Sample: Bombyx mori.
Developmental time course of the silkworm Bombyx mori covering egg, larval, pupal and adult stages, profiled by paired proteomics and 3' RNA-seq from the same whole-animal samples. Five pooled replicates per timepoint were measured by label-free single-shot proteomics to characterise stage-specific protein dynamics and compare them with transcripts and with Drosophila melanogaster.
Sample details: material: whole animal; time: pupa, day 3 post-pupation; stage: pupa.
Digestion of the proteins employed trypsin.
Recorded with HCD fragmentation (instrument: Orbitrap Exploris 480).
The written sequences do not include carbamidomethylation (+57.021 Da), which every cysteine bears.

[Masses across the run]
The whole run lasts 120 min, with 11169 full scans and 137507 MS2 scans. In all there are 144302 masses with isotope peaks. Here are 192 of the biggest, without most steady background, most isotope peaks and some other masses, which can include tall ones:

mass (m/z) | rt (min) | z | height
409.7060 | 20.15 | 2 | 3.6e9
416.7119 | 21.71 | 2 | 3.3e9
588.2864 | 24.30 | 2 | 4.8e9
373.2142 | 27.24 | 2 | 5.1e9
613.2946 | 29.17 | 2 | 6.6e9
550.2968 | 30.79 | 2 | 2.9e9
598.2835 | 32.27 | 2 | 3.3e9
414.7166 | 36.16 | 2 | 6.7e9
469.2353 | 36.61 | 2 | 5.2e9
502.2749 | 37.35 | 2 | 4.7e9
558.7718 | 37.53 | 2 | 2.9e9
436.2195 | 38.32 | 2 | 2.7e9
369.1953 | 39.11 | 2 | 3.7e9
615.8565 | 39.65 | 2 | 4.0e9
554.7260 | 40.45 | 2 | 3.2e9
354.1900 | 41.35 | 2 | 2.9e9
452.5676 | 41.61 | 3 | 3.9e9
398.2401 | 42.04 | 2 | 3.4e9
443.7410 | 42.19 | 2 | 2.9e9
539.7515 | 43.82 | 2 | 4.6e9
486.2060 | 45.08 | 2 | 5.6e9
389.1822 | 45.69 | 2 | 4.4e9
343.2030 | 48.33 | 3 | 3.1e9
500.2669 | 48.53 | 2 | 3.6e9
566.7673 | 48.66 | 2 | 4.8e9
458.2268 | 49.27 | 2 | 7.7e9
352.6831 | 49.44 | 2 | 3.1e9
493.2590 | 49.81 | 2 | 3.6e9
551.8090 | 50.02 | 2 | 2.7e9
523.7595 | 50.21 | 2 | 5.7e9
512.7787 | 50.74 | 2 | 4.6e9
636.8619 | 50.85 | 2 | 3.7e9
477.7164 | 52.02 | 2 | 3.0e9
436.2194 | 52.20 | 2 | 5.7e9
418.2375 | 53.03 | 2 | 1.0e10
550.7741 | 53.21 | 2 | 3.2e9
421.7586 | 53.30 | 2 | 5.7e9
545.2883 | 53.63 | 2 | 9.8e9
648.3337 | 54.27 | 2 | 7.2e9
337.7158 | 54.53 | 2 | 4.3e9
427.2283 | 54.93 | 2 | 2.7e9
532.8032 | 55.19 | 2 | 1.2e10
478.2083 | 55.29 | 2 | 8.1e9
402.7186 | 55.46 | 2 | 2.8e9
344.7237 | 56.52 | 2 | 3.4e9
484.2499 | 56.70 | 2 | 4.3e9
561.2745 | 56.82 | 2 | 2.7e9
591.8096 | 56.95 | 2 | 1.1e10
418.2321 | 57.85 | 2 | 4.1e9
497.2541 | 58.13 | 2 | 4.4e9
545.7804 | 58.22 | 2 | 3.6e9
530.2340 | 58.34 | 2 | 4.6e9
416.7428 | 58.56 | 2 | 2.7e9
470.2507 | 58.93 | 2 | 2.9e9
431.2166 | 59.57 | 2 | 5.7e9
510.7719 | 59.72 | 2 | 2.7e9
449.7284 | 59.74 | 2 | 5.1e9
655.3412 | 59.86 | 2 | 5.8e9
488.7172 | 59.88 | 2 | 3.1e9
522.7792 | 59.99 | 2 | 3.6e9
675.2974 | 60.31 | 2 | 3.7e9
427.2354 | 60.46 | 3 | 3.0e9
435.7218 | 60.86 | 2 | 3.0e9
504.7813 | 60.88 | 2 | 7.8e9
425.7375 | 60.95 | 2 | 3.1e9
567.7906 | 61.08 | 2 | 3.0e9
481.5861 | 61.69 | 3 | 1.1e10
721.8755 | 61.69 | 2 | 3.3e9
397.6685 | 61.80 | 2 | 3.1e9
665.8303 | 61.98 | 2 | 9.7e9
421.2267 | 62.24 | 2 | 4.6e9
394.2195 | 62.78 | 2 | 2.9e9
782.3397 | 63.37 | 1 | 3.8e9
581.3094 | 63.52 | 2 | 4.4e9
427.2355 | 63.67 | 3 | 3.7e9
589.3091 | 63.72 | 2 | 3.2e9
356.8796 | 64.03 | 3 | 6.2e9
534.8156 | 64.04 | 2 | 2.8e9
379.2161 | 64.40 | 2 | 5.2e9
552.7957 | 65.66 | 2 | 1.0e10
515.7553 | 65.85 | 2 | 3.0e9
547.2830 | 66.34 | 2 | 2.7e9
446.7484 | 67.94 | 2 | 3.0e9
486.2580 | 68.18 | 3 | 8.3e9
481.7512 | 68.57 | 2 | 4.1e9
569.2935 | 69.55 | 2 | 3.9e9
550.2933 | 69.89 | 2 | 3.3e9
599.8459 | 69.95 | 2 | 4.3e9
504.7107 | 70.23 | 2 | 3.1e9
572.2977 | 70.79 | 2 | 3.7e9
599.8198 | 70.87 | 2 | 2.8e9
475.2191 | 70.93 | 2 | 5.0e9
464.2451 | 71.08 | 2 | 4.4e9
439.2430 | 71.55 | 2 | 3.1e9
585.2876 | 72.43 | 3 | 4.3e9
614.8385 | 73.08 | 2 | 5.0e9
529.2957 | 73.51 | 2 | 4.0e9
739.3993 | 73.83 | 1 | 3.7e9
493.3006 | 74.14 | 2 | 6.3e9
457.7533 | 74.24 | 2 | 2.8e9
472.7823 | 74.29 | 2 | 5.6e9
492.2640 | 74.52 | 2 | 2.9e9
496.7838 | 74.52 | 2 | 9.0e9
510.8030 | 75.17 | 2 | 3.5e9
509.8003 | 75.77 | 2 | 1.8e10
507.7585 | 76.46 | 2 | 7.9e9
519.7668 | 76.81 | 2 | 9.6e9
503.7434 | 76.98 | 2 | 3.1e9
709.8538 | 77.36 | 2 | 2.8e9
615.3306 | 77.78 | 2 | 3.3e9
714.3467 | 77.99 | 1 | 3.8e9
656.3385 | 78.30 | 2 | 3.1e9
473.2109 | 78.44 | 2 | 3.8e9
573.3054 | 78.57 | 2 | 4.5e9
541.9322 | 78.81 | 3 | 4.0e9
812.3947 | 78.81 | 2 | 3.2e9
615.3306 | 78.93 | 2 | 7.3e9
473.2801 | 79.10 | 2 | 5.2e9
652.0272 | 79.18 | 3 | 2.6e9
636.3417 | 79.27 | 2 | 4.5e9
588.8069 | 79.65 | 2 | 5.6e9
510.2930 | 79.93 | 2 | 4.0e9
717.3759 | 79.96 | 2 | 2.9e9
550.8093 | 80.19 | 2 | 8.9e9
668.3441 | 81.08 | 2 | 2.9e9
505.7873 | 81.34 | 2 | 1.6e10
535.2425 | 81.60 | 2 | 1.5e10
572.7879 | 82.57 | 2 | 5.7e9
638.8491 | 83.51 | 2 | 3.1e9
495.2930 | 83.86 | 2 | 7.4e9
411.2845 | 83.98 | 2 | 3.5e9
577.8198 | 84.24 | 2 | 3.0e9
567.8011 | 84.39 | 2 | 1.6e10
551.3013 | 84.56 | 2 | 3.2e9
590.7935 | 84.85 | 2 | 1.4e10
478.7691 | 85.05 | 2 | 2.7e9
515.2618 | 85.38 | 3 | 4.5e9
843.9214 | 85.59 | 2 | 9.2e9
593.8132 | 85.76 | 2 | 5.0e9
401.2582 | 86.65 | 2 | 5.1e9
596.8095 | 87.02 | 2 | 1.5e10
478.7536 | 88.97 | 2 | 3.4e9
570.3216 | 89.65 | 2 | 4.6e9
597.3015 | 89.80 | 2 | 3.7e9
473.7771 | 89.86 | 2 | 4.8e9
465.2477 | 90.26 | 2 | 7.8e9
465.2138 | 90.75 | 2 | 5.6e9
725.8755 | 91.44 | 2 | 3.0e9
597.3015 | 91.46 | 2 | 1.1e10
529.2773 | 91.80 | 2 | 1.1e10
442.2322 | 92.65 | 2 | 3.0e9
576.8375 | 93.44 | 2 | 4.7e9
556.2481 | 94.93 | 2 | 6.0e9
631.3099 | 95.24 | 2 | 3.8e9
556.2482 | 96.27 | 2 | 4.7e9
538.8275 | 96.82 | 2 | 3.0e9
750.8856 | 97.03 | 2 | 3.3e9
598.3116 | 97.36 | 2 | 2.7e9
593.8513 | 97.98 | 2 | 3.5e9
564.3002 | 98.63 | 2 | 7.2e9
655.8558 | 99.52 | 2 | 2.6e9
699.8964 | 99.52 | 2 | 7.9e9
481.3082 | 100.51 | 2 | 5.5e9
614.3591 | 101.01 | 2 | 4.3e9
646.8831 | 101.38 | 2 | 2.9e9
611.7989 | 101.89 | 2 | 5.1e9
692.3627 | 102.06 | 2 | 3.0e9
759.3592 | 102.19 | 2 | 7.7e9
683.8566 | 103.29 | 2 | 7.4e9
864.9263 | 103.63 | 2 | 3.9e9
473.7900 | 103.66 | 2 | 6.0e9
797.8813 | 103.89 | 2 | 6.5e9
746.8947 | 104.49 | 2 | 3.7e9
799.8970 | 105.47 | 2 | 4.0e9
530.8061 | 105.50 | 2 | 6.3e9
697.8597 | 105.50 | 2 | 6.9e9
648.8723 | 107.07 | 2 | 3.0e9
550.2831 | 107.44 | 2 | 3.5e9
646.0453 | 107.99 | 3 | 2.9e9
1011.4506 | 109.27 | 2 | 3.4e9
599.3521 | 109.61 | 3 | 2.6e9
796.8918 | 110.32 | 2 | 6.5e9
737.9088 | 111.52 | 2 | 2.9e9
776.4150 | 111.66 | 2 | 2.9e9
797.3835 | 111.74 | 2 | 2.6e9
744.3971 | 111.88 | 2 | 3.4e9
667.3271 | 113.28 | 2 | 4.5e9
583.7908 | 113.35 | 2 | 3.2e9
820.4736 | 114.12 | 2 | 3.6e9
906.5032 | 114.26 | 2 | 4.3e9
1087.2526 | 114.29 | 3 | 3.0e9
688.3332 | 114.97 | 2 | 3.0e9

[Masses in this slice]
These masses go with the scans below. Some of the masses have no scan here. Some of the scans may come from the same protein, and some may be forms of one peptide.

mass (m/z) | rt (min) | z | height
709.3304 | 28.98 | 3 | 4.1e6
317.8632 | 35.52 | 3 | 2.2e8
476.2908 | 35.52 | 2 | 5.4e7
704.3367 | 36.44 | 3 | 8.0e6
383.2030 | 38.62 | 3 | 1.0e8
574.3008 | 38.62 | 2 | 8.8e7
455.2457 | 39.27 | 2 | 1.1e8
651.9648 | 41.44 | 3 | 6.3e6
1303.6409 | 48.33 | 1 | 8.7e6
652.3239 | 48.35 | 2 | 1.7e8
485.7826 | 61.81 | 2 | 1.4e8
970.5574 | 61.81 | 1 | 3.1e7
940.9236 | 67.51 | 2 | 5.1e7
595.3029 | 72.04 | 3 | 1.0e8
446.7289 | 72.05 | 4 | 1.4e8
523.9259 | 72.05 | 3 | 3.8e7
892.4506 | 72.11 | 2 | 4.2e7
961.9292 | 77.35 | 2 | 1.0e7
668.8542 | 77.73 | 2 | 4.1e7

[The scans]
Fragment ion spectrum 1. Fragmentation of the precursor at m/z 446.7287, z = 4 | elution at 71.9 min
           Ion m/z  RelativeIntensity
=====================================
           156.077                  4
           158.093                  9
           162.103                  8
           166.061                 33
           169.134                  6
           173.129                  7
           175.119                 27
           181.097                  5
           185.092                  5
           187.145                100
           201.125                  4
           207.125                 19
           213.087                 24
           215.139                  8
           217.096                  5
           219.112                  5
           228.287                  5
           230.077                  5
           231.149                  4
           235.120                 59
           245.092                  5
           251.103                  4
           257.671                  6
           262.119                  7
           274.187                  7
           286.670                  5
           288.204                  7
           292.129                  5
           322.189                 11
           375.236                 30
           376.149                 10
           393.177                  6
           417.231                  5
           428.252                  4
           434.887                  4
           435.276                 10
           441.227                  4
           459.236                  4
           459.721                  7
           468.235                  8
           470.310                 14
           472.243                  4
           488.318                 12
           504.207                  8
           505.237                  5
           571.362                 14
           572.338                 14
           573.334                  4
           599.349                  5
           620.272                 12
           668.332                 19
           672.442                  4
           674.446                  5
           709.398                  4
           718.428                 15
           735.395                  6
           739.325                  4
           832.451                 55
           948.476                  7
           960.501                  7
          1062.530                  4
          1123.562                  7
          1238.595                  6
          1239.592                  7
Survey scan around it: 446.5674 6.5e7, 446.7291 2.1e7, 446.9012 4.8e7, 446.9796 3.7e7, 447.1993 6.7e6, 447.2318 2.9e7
Potential peptides:
1) TIPHPDYQPYHFLR	99%
Source protein: Phenoloxidase-activating enzyme (PPAE, Q9XXV0)
Peak labels: {"a2": 187.145, "y6": 832.451, "y1": 175.119, "y10 2+": 668.332, "y4": 572.338, "y3": 435.276, "int PDY": 376.149, "y1-NH3": 158.093, "b2": 215.139, "int PDYQ": 504.207, "y2": 288.204, "y8": 1123.562, "y7": 960.501, "y9 13C": 1239.592, "y9": 1238.595, "y5": 735.395, "y4 2+": 286.670, "y7-NH3 2+": 472.243}

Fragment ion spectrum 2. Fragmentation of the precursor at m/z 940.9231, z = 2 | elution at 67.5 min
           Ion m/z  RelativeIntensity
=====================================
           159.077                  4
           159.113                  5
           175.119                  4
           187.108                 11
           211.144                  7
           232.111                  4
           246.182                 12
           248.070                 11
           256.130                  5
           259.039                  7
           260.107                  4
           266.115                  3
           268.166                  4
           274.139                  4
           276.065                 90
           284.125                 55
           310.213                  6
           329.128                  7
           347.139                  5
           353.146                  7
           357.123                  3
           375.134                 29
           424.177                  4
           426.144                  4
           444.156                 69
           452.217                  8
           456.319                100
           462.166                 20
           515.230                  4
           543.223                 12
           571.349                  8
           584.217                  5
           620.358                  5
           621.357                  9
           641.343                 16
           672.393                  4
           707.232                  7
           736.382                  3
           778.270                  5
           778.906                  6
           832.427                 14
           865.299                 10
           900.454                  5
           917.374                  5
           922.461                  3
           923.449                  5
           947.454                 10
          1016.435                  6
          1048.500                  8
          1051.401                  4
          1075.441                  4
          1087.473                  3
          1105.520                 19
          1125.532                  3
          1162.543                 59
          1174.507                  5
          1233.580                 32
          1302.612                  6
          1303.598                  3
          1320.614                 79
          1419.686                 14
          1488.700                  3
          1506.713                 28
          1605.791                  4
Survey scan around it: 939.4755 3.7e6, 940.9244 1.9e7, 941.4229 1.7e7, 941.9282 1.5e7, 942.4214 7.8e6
Potential peptides:
1) DCVSVSAGGTDCTDPLVK	99%
Source protein: Phenoloxidase-activating enzyme (PPAE, Q9XXV0)
Peak labels: {"y4": 456.319, "b2": 276.065, "y13": 1320.614, "b4-H2O": 444.156, "y11": 1162.543, "y12": 1233.580, "b3": 375.134, "y15": 1506.713, "b4": 462.166, "y10": 1105.520, "y7": 832.427, "y14": 1419.686, "y2": 246.182, "b5-H2O": 543.223, "int VS": 187.108, "a2": 248.070, "y8": 947.454, "y5": 571.349, "y9": 1048.500, "int PL": 211.144, "int PLV": 310.213, "y13-H2O": 1302.612, "a3": 347.139, "int VS-CO": 159.113, "int SVS-H2O": 256.130, "y6": 672.393, "int CV": 260.107, "int CV-CO": 232.111, "int SVS": 274.139, "y16": 1605.791, "int SA": 159.077, "y15-H2O": 1488.700, "b3-H2O": 357.123}

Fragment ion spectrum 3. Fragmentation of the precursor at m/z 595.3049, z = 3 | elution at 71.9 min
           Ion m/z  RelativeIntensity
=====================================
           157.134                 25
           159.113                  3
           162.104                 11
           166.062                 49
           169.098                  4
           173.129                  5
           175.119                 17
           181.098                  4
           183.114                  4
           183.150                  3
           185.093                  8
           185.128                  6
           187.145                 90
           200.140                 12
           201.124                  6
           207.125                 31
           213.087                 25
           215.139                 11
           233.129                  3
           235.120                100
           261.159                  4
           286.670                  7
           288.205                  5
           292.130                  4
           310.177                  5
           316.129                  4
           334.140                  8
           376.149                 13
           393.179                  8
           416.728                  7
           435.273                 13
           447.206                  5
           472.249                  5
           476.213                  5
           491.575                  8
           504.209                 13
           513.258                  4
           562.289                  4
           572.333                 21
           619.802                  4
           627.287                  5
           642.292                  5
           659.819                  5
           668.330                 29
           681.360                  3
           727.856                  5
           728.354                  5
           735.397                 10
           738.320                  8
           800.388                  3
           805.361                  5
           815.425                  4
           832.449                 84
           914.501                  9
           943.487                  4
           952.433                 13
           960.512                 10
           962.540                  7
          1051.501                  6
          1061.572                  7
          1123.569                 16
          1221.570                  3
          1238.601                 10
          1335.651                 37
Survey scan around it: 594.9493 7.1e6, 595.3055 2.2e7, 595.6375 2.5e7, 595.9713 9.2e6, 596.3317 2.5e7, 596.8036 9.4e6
Same neutral mass as scan 1, at another charge and at about the same time. Recurring here: that scan's y4, y4 2+, y5, y6, y7, y8, y9 and y10 2+.
Potential peptides:
1) TIPHPDYQPYHFLR	99%
Source protein: Phenoloxidase-activating enzyme (PPAE, Q9XXV0)
Peak labels: {"int PH": 235.120, "a2": 187.145, "y6": 832.449, "y10": 1335.651, "int PH-CO": 207.125, "y10 2+": 668.330, "int PD": 213.087, "y4": 572.333, "y1": 175.119, "y8": 1123.569, "int PDYQ": 504.209, "int PDY": 376.149, "y3": 435.273, "b2": 215.139, "y7": 960.512, "y5": 735.397, "y9": 1238.601, "y11 3+": 491.575, "int PD-CO": 185.093, "int PHPDYQ": 738.320, "y6 2+": 416.728, "y4 2+": 286.670, "y7-NH3 2+": 472.249, "y11-H2O 2+ 13C": 728.354, "y10-NH3 2+": 659.819, "y11-H2O 2+": 727.856, "y2": 288.205, "int YQ": 292.130, "int FL": 261.159, "y7-NH3": 943.487, "y6-NH3": 815.425, "y9 2+": 619.802, "y8 2+": 562.289, "y9-NH3": 1221.570}

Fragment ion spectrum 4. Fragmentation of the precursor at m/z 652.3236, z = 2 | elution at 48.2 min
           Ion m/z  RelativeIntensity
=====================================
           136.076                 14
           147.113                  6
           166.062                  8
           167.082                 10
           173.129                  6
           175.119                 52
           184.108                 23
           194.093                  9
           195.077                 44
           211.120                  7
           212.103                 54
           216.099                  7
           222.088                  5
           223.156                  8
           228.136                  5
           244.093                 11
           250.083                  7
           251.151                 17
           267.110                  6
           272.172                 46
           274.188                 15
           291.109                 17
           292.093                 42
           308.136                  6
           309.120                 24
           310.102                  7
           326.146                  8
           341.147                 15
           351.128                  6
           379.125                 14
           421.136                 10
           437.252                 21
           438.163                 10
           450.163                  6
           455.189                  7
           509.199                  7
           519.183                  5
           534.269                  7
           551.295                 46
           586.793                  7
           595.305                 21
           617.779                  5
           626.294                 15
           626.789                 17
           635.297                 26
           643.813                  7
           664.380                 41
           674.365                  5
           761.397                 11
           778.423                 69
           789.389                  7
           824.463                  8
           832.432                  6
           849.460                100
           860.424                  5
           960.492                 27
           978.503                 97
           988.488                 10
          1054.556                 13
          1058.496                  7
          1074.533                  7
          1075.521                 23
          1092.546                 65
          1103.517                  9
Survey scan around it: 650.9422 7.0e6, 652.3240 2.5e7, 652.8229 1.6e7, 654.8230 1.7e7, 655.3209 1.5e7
Potential peptides:
1) NPNEANLNYVR	99%
Source protein: Phenoloxidase-activating enzyme (PPAE, Q9XXV0)
Peak labels: {"y7": 849.460, "y8": 978.503, "y6": 778.423, "y9": 1092.546, "b2": 212.103, "y1": 175.119, "y4": 551.295, "b2-NH3": 195.077, "y5": 664.380, "y8-H2O": 960.492, "b3-NH3": 309.120, "y9-NH3": 1075.521, "a2": 184.108, "y3": 437.252, "y10 2+": 595.305, "int PNE": 341.147, "y2": 274.188, "immonium Y": 136.076, "int NE": 244.093, "y6-NH3": 761.397, "b4-NH3": 438.163, "b2-H2O": 194.093, "b3": 326.146, "int NE-CO": 216.099, "b5-NH3": 509.199, "y4-NH3": 534.269, "parent-NH3 2+": 643.813, "y9-H2O": 1074.533, "b4": 455.189, "y10-NH3 2+": 586.793, "y7-NH3": 832.432, "b3-H2O": 308.136, "int NL": 228.136}

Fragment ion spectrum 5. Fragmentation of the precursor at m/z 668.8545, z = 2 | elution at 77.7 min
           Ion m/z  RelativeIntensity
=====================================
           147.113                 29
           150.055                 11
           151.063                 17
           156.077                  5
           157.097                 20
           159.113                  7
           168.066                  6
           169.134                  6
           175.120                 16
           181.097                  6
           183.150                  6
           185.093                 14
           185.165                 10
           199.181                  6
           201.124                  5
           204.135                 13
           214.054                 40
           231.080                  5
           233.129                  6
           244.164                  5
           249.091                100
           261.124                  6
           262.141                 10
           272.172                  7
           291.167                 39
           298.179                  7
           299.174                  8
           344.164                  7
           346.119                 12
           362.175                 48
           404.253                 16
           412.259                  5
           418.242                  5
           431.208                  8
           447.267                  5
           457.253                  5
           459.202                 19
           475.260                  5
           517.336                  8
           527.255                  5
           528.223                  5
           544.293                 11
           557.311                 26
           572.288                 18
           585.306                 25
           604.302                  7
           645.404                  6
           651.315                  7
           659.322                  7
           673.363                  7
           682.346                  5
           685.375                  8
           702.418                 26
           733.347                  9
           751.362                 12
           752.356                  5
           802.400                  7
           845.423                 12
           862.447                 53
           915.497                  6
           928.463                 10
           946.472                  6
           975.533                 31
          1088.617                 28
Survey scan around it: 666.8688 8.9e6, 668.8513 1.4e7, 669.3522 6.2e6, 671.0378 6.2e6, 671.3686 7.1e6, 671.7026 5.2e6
Potential peptides:
1) TM[+15.9949]LLCGGALISGK	99%
Source protein: Phenoloxidase-activating enzyme (PPAE, Q9XXV0)
Peak labels: {"b2": 249.091, "y9": 862.447, "b3": 362.175, "y3": 291.167, "y10": 975.533, "y1": 147.113, "y11": 1088.617, "y8": 702.418, "y4": 404.253, "b2-CH4SO": 185.093, "y2": 204.135, "int CGGA": 346.119, "y9-NH3": 845.423, "y5": 517.336, "int GGAL": 299.174, "b3-CH4SO": 298.179, "b3-H2O": 344.164, "b4": 475.260, "a4": 447.267, "int IS": 201.124, "b2-H2O": 231.080, "b4-H2O": 457.253}

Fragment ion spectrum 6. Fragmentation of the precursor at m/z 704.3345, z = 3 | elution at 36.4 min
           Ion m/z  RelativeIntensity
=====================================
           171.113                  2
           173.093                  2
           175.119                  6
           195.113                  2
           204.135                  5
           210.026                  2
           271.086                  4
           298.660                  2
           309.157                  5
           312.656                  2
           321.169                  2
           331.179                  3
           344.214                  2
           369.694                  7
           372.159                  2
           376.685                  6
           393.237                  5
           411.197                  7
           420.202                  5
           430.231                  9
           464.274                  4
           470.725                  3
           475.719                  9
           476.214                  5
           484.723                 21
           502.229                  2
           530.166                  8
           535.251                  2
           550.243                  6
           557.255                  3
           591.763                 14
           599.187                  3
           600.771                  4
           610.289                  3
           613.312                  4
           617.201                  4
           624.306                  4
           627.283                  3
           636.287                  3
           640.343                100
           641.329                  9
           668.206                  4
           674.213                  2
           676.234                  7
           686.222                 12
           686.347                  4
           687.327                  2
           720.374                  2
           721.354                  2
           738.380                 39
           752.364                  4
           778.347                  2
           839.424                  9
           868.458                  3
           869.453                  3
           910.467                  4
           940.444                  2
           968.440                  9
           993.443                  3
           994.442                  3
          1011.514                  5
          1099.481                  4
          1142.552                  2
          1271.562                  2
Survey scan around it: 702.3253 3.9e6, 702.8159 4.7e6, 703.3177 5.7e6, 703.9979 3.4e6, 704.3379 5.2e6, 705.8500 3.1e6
Potential peptides:
1) RVHACQSEMTATPPNPEGK with an M+1 precursor	99%
Source protein: Phenoloxidase-activating enzyme (PPAE, Q9XXV0)
Peak labels: {"y7": 738.380, "b8 2+": 484.723, "b10-H2O 2+": 591.763, "y8": 839.424, "b8-H2O 2+": 475.719, "b8": 968.440, "y4": 430.231, "y6": 641.329, "b7-H2O 2+": 411.197, "y7 2+": 369.694, "b6 2+": 376.685, "b9 2+": 550.243, "b7 2+": 420.202, "int PPN": 309.157, "b3": 393.237, "y2": 204.135, "y10": 1011.514, "b8-NH3 2+": 476.214, "b6": 752.364, "b4": 464.274, "b10 2+": 600.771, "y9": 910.467, "b9": 1099.481, "b5": 624.306, "b11-H2O 2+": 627.283, "b11 2+": 636.287, "y7-NH3": 721.354, "b5 2+": 312.656, "y6 2+": 321.169, "a8": 940.444, "y11": 1142.552, "b11": 1271.562, "int PPNPE": 535.251, "int TA": 173.093, "int PP": 195.113, "y7-H2O": 720.374}

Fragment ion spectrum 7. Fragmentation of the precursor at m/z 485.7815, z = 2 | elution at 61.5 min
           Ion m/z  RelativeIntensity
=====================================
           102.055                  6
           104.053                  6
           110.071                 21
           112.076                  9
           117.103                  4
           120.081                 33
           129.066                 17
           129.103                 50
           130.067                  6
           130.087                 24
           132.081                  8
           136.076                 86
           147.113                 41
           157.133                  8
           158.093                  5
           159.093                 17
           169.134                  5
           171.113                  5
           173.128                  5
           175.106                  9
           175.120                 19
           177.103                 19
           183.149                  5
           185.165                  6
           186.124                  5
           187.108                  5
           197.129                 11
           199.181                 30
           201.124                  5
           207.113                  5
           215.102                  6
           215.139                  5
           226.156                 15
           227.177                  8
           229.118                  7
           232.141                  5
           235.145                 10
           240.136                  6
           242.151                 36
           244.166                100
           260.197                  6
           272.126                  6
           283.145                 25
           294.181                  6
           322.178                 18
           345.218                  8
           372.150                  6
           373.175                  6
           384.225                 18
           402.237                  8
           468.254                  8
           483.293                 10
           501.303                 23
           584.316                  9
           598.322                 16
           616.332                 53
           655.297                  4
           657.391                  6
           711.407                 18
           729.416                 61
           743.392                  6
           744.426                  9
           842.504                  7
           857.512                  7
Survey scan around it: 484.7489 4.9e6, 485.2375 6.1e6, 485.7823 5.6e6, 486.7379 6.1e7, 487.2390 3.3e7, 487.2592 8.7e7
Potential peptides:
1) GAILDVGTPK	99%
Source protein: Phenoloxidase-activating enzyme (PPAE, Q9XXV0)
Peak labels: {"y2": 244.166, "y7": 729.416, "y6": 616.332, "y1-H2O": 129.103, "y1": 147.113, "b3": 242.151, "int IL-CO": 199.181, "y1-NH3": 130.087, "y5": 501.303, "y4-H2O": 384.225, "y7-H2O": 711.407, "b2": 129.066, "y6-H2O": 598.322, "y2-H2O": 226.156, "y5-H2O": 483.293, "y4": 402.237, "int IL": 227.177, "y8": 842.504, "int LD": 229.118, "int DVGT": 373.175, "int DVG": 272.126, "int DV": 215.102, "int LD-CO": 201.124, "int DV-CO": 187.108}

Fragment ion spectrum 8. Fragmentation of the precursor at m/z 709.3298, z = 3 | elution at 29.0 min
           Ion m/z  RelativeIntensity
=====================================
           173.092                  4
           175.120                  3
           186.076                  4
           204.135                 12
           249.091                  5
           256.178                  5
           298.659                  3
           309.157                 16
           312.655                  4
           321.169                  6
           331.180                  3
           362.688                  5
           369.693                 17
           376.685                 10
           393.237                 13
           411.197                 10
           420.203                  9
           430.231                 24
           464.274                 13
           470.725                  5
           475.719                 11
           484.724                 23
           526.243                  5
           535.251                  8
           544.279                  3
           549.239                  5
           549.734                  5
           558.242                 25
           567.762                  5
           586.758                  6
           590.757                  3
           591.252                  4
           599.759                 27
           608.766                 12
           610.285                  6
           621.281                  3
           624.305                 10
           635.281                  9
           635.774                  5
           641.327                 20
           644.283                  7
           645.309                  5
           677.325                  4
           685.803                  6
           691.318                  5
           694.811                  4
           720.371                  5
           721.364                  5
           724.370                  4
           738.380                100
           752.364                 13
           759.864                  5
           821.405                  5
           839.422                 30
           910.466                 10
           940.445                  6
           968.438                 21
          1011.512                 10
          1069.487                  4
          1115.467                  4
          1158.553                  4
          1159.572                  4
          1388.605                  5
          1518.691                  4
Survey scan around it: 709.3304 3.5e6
Potential peptides:
1) RVHACQSEM[+15.9949]TATPPNPEGK	99%
Source protein: Phenoloxidase-activating enzyme (PPAE, Q9XXV0)
Peak labels: {"y7": 738.380, "y8": 839.422, "b10-H2O 2+": 599.759, "b9 2+": 558.242, "y4": 430.231, "b8 2+": 484.724, "b8": 968.438, "y6": 641.327, "y7 2+": 369.693, "int PPN": 309.157, "b3": 393.237, "b4": 464.274, "b6": 752.364, "y2": 204.135, "b10 2+": 608.766, "b8-H2O 2+": 475.719, "b6 2+": 376.685, "b7-H2O 2+": 411.197, "y10": 1011.512, "y9": 910.466, "b5": 624.305, "b7 2+": 420.203, "b11-H2O 2+": 635.281, "int PPNPE": 535.251, "b11 2+": 644.283, "y6 2+": 321.169, "a8": 940.445, "b12-H2O 2+": 685.803, "b9-NH3 2+": 549.734, "b11-NH3 2+": 635.774, "y7-H2O": 720.371, "b9-H2O 2+": 549.239, "b2": 256.178, "b12": 1388.605, "int M[+15.9949]T": 249.091, "b12 2+": 694.811, "a6": 724.370, "b9": 1115.467, "int TA": 173.092, "b5 2+": 312.655, "y11": 1158.553, "y5": 544.279}

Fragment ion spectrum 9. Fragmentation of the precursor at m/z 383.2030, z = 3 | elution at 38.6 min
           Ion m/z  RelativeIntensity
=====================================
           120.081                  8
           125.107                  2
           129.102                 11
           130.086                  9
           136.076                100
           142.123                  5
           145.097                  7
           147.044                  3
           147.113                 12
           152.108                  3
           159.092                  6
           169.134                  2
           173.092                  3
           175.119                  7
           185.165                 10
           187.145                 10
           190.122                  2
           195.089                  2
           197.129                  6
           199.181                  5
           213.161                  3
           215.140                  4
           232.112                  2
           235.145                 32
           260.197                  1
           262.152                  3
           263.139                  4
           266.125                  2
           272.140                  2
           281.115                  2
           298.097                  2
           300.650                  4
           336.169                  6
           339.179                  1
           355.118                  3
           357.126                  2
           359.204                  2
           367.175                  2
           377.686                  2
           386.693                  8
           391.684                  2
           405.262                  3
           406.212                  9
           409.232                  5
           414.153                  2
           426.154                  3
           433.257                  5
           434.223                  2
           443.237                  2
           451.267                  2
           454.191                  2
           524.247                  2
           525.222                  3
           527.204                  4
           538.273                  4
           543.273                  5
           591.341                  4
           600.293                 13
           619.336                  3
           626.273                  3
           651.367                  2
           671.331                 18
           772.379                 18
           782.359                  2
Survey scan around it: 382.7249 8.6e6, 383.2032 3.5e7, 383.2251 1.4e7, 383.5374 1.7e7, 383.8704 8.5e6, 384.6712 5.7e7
Potential peptides:
1) YVLTAGHCVK	99%
Source protein: Phenoloxidase-activating enzyme (PPAE, Q9XXV0)
Peak labels: {"immonium Y": 136.076, "a2": 235.145, "y7": 772.379, "y6": 671.331, "y5": 600.293, "y1": 147.113, "y1-H2O": 129.102, "int LT-CO": 187.145, "int VL-CO": 185.165, "y3": 406.212, "y1-NH3": 130.086, "y7 2+": 386.693, "int TA-CO": 145.097, "int LT-H2O": 197.129, "y6 2+": 336.169, "y4": 543.273, "int LT": 215.140, "b2": 263.139, "y5 2+": 300.650, "int AGHC": 426.154, "int TA": 173.092, "int VL": 213.161, "int GHC": 355.118, "y4 2+": 272.140, "int TAGH": 367.175, "int AGH": 266.125, "int HC": 298.097, "int GH": 195.089, "y8 2+": 443.237, "y7-H2O 2+": 377.686, "int GHCV": 454.191}

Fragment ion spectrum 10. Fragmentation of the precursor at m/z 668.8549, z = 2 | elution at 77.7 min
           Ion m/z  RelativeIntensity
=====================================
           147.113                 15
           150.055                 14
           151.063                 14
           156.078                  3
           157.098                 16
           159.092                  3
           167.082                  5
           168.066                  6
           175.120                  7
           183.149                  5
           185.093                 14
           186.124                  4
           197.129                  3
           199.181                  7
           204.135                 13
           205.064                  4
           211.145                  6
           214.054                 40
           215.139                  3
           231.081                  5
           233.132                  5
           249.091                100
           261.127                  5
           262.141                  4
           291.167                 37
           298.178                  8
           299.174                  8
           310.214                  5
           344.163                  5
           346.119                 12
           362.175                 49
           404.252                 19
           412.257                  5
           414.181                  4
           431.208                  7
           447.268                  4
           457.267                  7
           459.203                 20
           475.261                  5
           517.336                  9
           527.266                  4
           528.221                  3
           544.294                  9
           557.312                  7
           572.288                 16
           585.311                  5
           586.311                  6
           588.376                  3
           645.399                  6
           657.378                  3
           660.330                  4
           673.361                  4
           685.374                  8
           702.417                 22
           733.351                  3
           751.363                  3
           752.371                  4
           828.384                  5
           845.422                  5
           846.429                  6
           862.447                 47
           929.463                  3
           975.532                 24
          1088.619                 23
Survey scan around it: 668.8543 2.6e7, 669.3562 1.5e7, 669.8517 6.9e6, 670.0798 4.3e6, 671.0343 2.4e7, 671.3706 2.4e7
The same precursor as scan 5 and at about the same time. Shared peaks include that scan's y2, y3, y4, y5, y8, y9, y10 and y11.
Potential peptides:
1) TM[+15.9949]LLCGGALISGK	99%
Source protein: Phenoloxidase-activating enzyme (PPAE, Q9XXV0)
Peak labels: {"b2": 249.091, "b3": 362.175, "y9": 862.447, "y3": 291.167, "y10": 975.532, "y11": 1088.619, "y8": 702.417, "y4": 404.252, "y1": 147.113, "b2-CH4SO": 185.093, "y2": 204.135, "int CGGA": 346.119, "y5": 517.336, "int GGAL": 299.174, "b3-CH4SO": 298.178, "y7": 645.399, "int M[+15.9949]L": 261.127, "int M[+15.9949]L-CO": 233.132, "b3-H2O": 344.163, "b2-H2O": 231.081, "y9-NH3": 845.422, "b4": 475.261, "a4": 447.268, "y2-H2O": 186.124, "y6": 588.376}

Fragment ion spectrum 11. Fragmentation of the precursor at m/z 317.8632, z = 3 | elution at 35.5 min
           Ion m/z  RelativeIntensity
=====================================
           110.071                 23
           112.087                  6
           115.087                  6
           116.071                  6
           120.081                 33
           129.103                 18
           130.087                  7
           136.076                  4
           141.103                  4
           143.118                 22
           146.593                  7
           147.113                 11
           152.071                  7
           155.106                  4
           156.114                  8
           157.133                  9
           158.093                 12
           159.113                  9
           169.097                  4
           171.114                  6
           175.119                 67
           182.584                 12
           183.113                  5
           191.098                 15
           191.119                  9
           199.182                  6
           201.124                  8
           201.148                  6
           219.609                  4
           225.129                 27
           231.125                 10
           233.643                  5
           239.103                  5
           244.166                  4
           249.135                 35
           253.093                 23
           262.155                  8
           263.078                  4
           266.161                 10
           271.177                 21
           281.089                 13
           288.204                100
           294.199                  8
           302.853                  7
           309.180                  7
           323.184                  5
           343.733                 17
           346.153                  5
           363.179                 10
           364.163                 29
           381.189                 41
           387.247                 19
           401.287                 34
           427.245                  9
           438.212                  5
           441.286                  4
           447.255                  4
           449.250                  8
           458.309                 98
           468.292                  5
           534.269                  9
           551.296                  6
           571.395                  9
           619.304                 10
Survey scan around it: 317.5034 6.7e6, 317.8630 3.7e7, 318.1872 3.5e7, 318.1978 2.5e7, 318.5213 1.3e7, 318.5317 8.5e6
Potential peptides:
1) KHDIGLIR	99%
Source protein: Phenoloxidase-activating enzyme (PPAE, Q9XXV0)
Peak labels: {"y2": 288.204, "y4": 458.309, "y1": 175.119, "b3": 381.189, "b2-NH3": 249.135, "y3": 401.287, "b3-NH3": 364.163, "immonium H": 110.071, "int HD": 253.093, "int IG-CO": 143.118, "y2-NH3": 271.177, "b3 2+": 191.098, "y1-NH3": 158.093, "b3-NH3 2+": 182.584, "b2": 266.161, "b3-H2O": 363.179, "y5": 571.395, "b5-NH3": 534.269, "immonium R-NH3": 112.087, "b5": 551.296, "int IG": 171.114, "y3 2+": 201.148, "y4-NH3": 441.286}

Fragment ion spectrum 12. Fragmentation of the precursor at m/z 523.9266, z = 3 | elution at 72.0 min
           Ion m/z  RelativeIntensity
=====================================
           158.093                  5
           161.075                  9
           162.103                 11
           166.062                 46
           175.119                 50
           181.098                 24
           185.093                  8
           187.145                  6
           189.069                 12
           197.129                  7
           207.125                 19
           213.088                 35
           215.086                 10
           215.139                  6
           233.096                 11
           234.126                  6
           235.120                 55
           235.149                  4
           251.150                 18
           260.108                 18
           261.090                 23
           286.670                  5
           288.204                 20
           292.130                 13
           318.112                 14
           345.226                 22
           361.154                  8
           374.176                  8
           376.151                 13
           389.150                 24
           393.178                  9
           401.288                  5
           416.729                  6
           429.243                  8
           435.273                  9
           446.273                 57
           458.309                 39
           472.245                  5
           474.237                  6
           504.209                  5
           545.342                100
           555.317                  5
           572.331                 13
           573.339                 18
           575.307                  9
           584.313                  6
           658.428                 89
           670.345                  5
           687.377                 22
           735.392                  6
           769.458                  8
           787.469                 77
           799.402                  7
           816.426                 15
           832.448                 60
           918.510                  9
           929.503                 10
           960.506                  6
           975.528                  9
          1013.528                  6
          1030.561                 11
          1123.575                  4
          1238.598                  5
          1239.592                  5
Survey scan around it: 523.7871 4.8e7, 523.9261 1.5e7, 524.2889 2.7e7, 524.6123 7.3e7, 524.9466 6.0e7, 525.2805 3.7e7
Against scan 1, this peptide measures about 214.13 Da lighter. The two peak together, so the shorter may have broken off the longer in the ion source. The peaks in common include that scan's y3, y4, y4 2+, y5, y6, y7, y8 and y9.
Potential peptides:
1) PHPDYQPYHFLR	99%
Source protein: Phenoloxidase-activating enzyme (PPAE, Q9XXV0)
Peak labels: {"y6": 832.448, "b2": 235.120, "y1": 175.119, "y2": 288.204, "a2": 207.125, "int PDY": 376.151, "y4": 572.331, "y3": 435.273, "b6-NH3 2+": 361.154, "y5": 735.392, "y7": 960.506, "y6 2+": 416.729, "int PDYQ": 504.209, "y9 13C": 1239.592, "y7-NH3 2+": 472.245, "y9": 1238.598, "y4 2+": 286.670, "y1-NH3": 158.093, "y8": 1123.575}

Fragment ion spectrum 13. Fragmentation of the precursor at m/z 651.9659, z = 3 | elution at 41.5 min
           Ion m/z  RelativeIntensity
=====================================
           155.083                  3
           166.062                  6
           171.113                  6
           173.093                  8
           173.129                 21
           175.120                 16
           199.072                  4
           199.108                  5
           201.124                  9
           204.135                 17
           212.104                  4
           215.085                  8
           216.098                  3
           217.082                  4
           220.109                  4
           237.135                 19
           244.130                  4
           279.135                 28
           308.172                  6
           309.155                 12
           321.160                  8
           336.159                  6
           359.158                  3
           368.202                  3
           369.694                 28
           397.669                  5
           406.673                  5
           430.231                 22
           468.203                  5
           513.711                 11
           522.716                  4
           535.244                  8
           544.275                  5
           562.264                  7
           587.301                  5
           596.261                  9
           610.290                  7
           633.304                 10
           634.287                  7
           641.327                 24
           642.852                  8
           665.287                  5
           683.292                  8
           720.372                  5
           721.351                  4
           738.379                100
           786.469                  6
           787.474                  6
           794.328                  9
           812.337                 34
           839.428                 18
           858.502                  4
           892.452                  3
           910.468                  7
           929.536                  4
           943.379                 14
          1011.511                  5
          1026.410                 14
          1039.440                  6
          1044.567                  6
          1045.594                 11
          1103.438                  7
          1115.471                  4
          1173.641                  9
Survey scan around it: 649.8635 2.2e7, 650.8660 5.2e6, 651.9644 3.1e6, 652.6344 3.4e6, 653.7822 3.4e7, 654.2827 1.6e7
Relative to scan 8, the neutral mass is about 172.09 Da lighter. Shared peaks include that scan's y4, y5, y6, y7, y7 2+, y8, y9 and y10. Moved by the same mass, divided by the ion's charge: scan 8's b9 to 943.379 (b8 here), b10 2+ to 522.716 (b9 2+ here).
Potential peptides:
1) VHACQSEMTATPPNPEGK	99%
Source protein: Phenoloxidase-activating enzyme (PPAE, Q9XXV0)
Peak labels: {"y7": 738.379, "b7": 812.337, "y7 2+": 369.694, "y6": 641.327, "y4": 430.231, "b2": 237.135, "y8": 839.428, "y2": 204.135, "b9-H2O": 1026.410, "b8": 943.379, "int PPN": 309.155, "b9-H2O 2+": 513.711, "b5": 596.261, "b7-H2O": 794.328, "int TA": 173.093, "b6": 683.292, "y9": 910.468, "b3": 308.172, "int TP-CO": 171.113, "b6-H2O": 665.287, "y7-H2O": 720.372, "y5": 544.275, "int TP": 199.108, "b7-H2O 2+": 397.669, "y10": 1011.511, "b4": 468.203, "b7 2+": 406.673, "int PN": 212.104, "int SE-H2O": 199.072, "int SE": 217.082, "b9 2+": 522.716, "b10": 1115.471, "y7-NH3": 721.351, "y9-H2O": 892.452, "int QS": 216.098, "int TA-H2O": 155.083}

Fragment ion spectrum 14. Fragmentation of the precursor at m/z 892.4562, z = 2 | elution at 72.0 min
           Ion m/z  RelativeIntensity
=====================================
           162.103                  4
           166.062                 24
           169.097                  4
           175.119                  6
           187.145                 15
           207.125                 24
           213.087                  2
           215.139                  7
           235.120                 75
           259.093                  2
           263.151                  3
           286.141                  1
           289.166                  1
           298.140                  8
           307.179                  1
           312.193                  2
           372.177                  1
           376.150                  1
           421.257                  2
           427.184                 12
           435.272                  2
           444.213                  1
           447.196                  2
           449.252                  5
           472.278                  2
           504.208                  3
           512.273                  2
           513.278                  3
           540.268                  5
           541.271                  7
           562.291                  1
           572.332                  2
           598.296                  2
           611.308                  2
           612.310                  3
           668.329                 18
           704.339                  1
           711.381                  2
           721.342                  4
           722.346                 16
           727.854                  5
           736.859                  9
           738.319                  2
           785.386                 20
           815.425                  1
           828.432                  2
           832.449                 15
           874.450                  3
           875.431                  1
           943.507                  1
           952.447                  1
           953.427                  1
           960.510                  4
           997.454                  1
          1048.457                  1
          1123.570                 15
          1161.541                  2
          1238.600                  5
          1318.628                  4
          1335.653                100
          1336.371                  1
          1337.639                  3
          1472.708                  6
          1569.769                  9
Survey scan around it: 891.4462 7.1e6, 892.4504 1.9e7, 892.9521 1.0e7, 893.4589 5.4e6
The same neutral mass as scan 3, in a different charge state and at about the same time. Shared peaks include scan 3's y4, y6, y7, y8, y8 2+, y9, y10 and y10 2+.
Potential peptides:
1) TIPHPDYQPYHFLR	90%
Source protein: Phenoloxidase-activating enzyme (PPAE, Q9XXV0)
Peak labels: {"y10": 1335.653, "int PH": 235.120, "int PH-CO": 207.125, "y12 2+": 785.386, "y10 2+": 668.329, "y6": 832.449, "y8": 1123.570, "a2": 187.145, "y12": 1569.769, "y11 2+": 736.859, "b2": 215.139, "y11": 1472.708, "y1": 175.119, "y11-H2O 2+": 727.854, "y9": 1238.600, "b4": 449.252, "y10-NH3": 1318.628, "y7": 960.510, "int PDYQ": 504.208, "int PD": 213.087, "int PHPDYQ": 738.319, "a4": 421.257, "b3": 312.193, "int PHPD": 447.196, "y4": 572.332, "y3": 435.272, "b8": 952.447, "y6-NH3": 815.425, "int PDY": 376.150, "y8 2+": 562.291}

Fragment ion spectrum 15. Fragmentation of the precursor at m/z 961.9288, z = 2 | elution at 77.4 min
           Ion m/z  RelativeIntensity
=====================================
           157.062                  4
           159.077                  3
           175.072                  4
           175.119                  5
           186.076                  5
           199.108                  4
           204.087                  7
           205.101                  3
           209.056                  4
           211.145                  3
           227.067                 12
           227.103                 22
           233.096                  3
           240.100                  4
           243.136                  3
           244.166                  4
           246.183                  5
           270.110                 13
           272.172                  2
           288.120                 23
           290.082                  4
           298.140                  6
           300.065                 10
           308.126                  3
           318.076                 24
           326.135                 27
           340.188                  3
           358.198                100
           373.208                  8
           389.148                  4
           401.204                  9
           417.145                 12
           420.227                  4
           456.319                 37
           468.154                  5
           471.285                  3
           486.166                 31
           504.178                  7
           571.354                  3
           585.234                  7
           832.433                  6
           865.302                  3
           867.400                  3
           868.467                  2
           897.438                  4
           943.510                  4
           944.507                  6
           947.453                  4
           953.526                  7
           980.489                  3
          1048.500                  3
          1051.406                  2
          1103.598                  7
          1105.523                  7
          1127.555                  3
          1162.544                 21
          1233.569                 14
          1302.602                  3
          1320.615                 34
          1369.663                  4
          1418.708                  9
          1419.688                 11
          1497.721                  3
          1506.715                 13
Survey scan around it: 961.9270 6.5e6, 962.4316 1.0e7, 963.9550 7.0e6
Compared with scan 2, this peptide measures about 42.01 Da heavier. The peaks in common include scan 2's y7, y8, y9, y10, y11, y13, y14 and y15. Moved by the same mass: that scan's b2 to 318.076, b3 to 417.145, b4 to 504.178.
Potential peptides:
1) [+42.0106]-DCVSVSAGGTDCTDPLVK	85%
Source protein: Phenoloxidase-activating enzyme (PPAE, Q9XXV0)
Peak labels: {"y4": 456.319, "y13": 1320.615, "b4-H2O": 486.166, "b2": 318.076, "y11": 1162.544, "y15": 1506.715, "b3": 417.145, "y14": 1419.688, "b2-H2O": 300.065, "int VSVS": 373.208, "b5-H2O": 585.234, "b4": 504.178, "y10": 1105.523, "y7": 832.433, "y2": 246.183, "a3": 389.148, "y8": 947.453, "a2": 290.082, "y9": 1048.500, "int SA": 159.077, "int PL": 211.145, "y13-H2O": 1302.602}

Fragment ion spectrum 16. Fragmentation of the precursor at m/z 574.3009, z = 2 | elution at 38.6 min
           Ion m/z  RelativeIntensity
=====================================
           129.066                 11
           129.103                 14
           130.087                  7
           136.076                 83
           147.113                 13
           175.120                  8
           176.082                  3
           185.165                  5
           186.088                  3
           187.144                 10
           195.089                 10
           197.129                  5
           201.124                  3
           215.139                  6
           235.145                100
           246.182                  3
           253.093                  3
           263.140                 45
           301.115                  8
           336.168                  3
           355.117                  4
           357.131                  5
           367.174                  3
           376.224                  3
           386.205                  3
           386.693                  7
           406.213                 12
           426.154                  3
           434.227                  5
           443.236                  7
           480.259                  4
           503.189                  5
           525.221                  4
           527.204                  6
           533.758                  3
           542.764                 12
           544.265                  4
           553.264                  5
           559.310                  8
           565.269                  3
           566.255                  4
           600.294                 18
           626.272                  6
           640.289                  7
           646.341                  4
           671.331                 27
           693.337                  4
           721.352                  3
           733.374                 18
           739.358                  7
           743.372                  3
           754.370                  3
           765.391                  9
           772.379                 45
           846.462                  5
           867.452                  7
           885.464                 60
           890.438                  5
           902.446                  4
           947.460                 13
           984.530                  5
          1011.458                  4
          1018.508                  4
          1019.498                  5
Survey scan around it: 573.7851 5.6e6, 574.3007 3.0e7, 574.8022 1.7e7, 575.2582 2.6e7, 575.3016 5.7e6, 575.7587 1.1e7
Same neutral mass as scan 9, at another charge and at about the same time. Shared peaks include that scan's y1, y3, y5, y6, y6 2+, y7, y7 2+ and y8 2+.
Potential peptides:
1) YVLTAGHCVK	99%
Source protein: Phenoloxidase-activating enzyme (PPAE, Q9XXV0)
Peak labels: {"a2": 235.145, "immonium Y": 136.076, "y8": 885.464, "y7": 772.379, "b2": 263.140, "y6": 671.331, "y5": 600.294, "y1-H2O": 129.103, "y1": 147.113, "y3": 406.213, "int LT-CO": 187.144, "int GH": 195.089, "y1-NH3": 130.087, "y8 2+": 443.236, "y8-H2O": 867.452, "y7 2+": 386.693, "int LT": 215.139, "y9": 984.530, "int LT-H2O": 197.129, "y8-H2O 2+": 434.227, "int GHC": 355.117, "int AGHC": 426.154, "b3": 376.224, "y7-H2O": 754.370, "y6 2+": 336.168, "int TAGH": 367.174, "y2": 246.182}
Further peaks fit a co-eluting peptide: GAGDISSPESVK (2+), giving b2 129.066, b3 186.088, b4 301.115, y5 559.310, y6 646.341, y7 733.374, y8 846.462, y10 1018.508

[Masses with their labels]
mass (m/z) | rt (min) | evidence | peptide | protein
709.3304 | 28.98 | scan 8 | RVHACQSEM[+15.9949]TATPPNPEGK | PPAE
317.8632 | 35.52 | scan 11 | KHDIGLIR | PPAE
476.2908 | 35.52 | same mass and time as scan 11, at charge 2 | KHDIGLIR | PPAE
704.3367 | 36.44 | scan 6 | RVHACQSEMTATPPNPEGK with an M+1 precursor | PPAE
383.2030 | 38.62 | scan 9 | YVLTAGHCVK | PPAE
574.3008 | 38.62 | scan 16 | YVLTAGHCVK | PPAE
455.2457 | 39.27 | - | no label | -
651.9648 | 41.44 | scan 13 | VHACQSEMTATPPNPEGK | PPAE
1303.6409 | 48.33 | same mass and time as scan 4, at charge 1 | NPNEANLNYVR | PPAE
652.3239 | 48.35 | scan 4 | NPNEANLNYVR | PPAE
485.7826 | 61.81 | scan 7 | GAILDVGTPK | PPAE
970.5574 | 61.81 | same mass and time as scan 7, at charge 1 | GAILDVGTPK | PPAE
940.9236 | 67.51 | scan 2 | DCVSVSAGGTDCTDPLVK | PPAE
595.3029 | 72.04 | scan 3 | TIPHPDYQPYHFLR | PPAE
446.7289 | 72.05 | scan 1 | TIPHPDYQPYHFLR | PPAE
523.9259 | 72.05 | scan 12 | PHPDYQPYHFLR | PPAE
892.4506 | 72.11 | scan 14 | TIPHPDYQPYHFLR | PPAE
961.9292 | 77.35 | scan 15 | [+42.0106]-DCVSVSAGGTDCTDPLVK | PPAE
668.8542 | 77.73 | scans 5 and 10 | TM[+15.9949]LLCGGALISGK | PPAE

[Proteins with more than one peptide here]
- Scans 1, 2, 3, 4, 5, 6, 7, 8, 9, 10, 11, 12, 13, 14, 15 and 16: 10 peptides of Phenoloxidase-activating enzyme (PPAE, Q9XXV0). These scans cover residues 103-113, 144-162, 199-231, 246-263 and 269-290 of its 441 residues.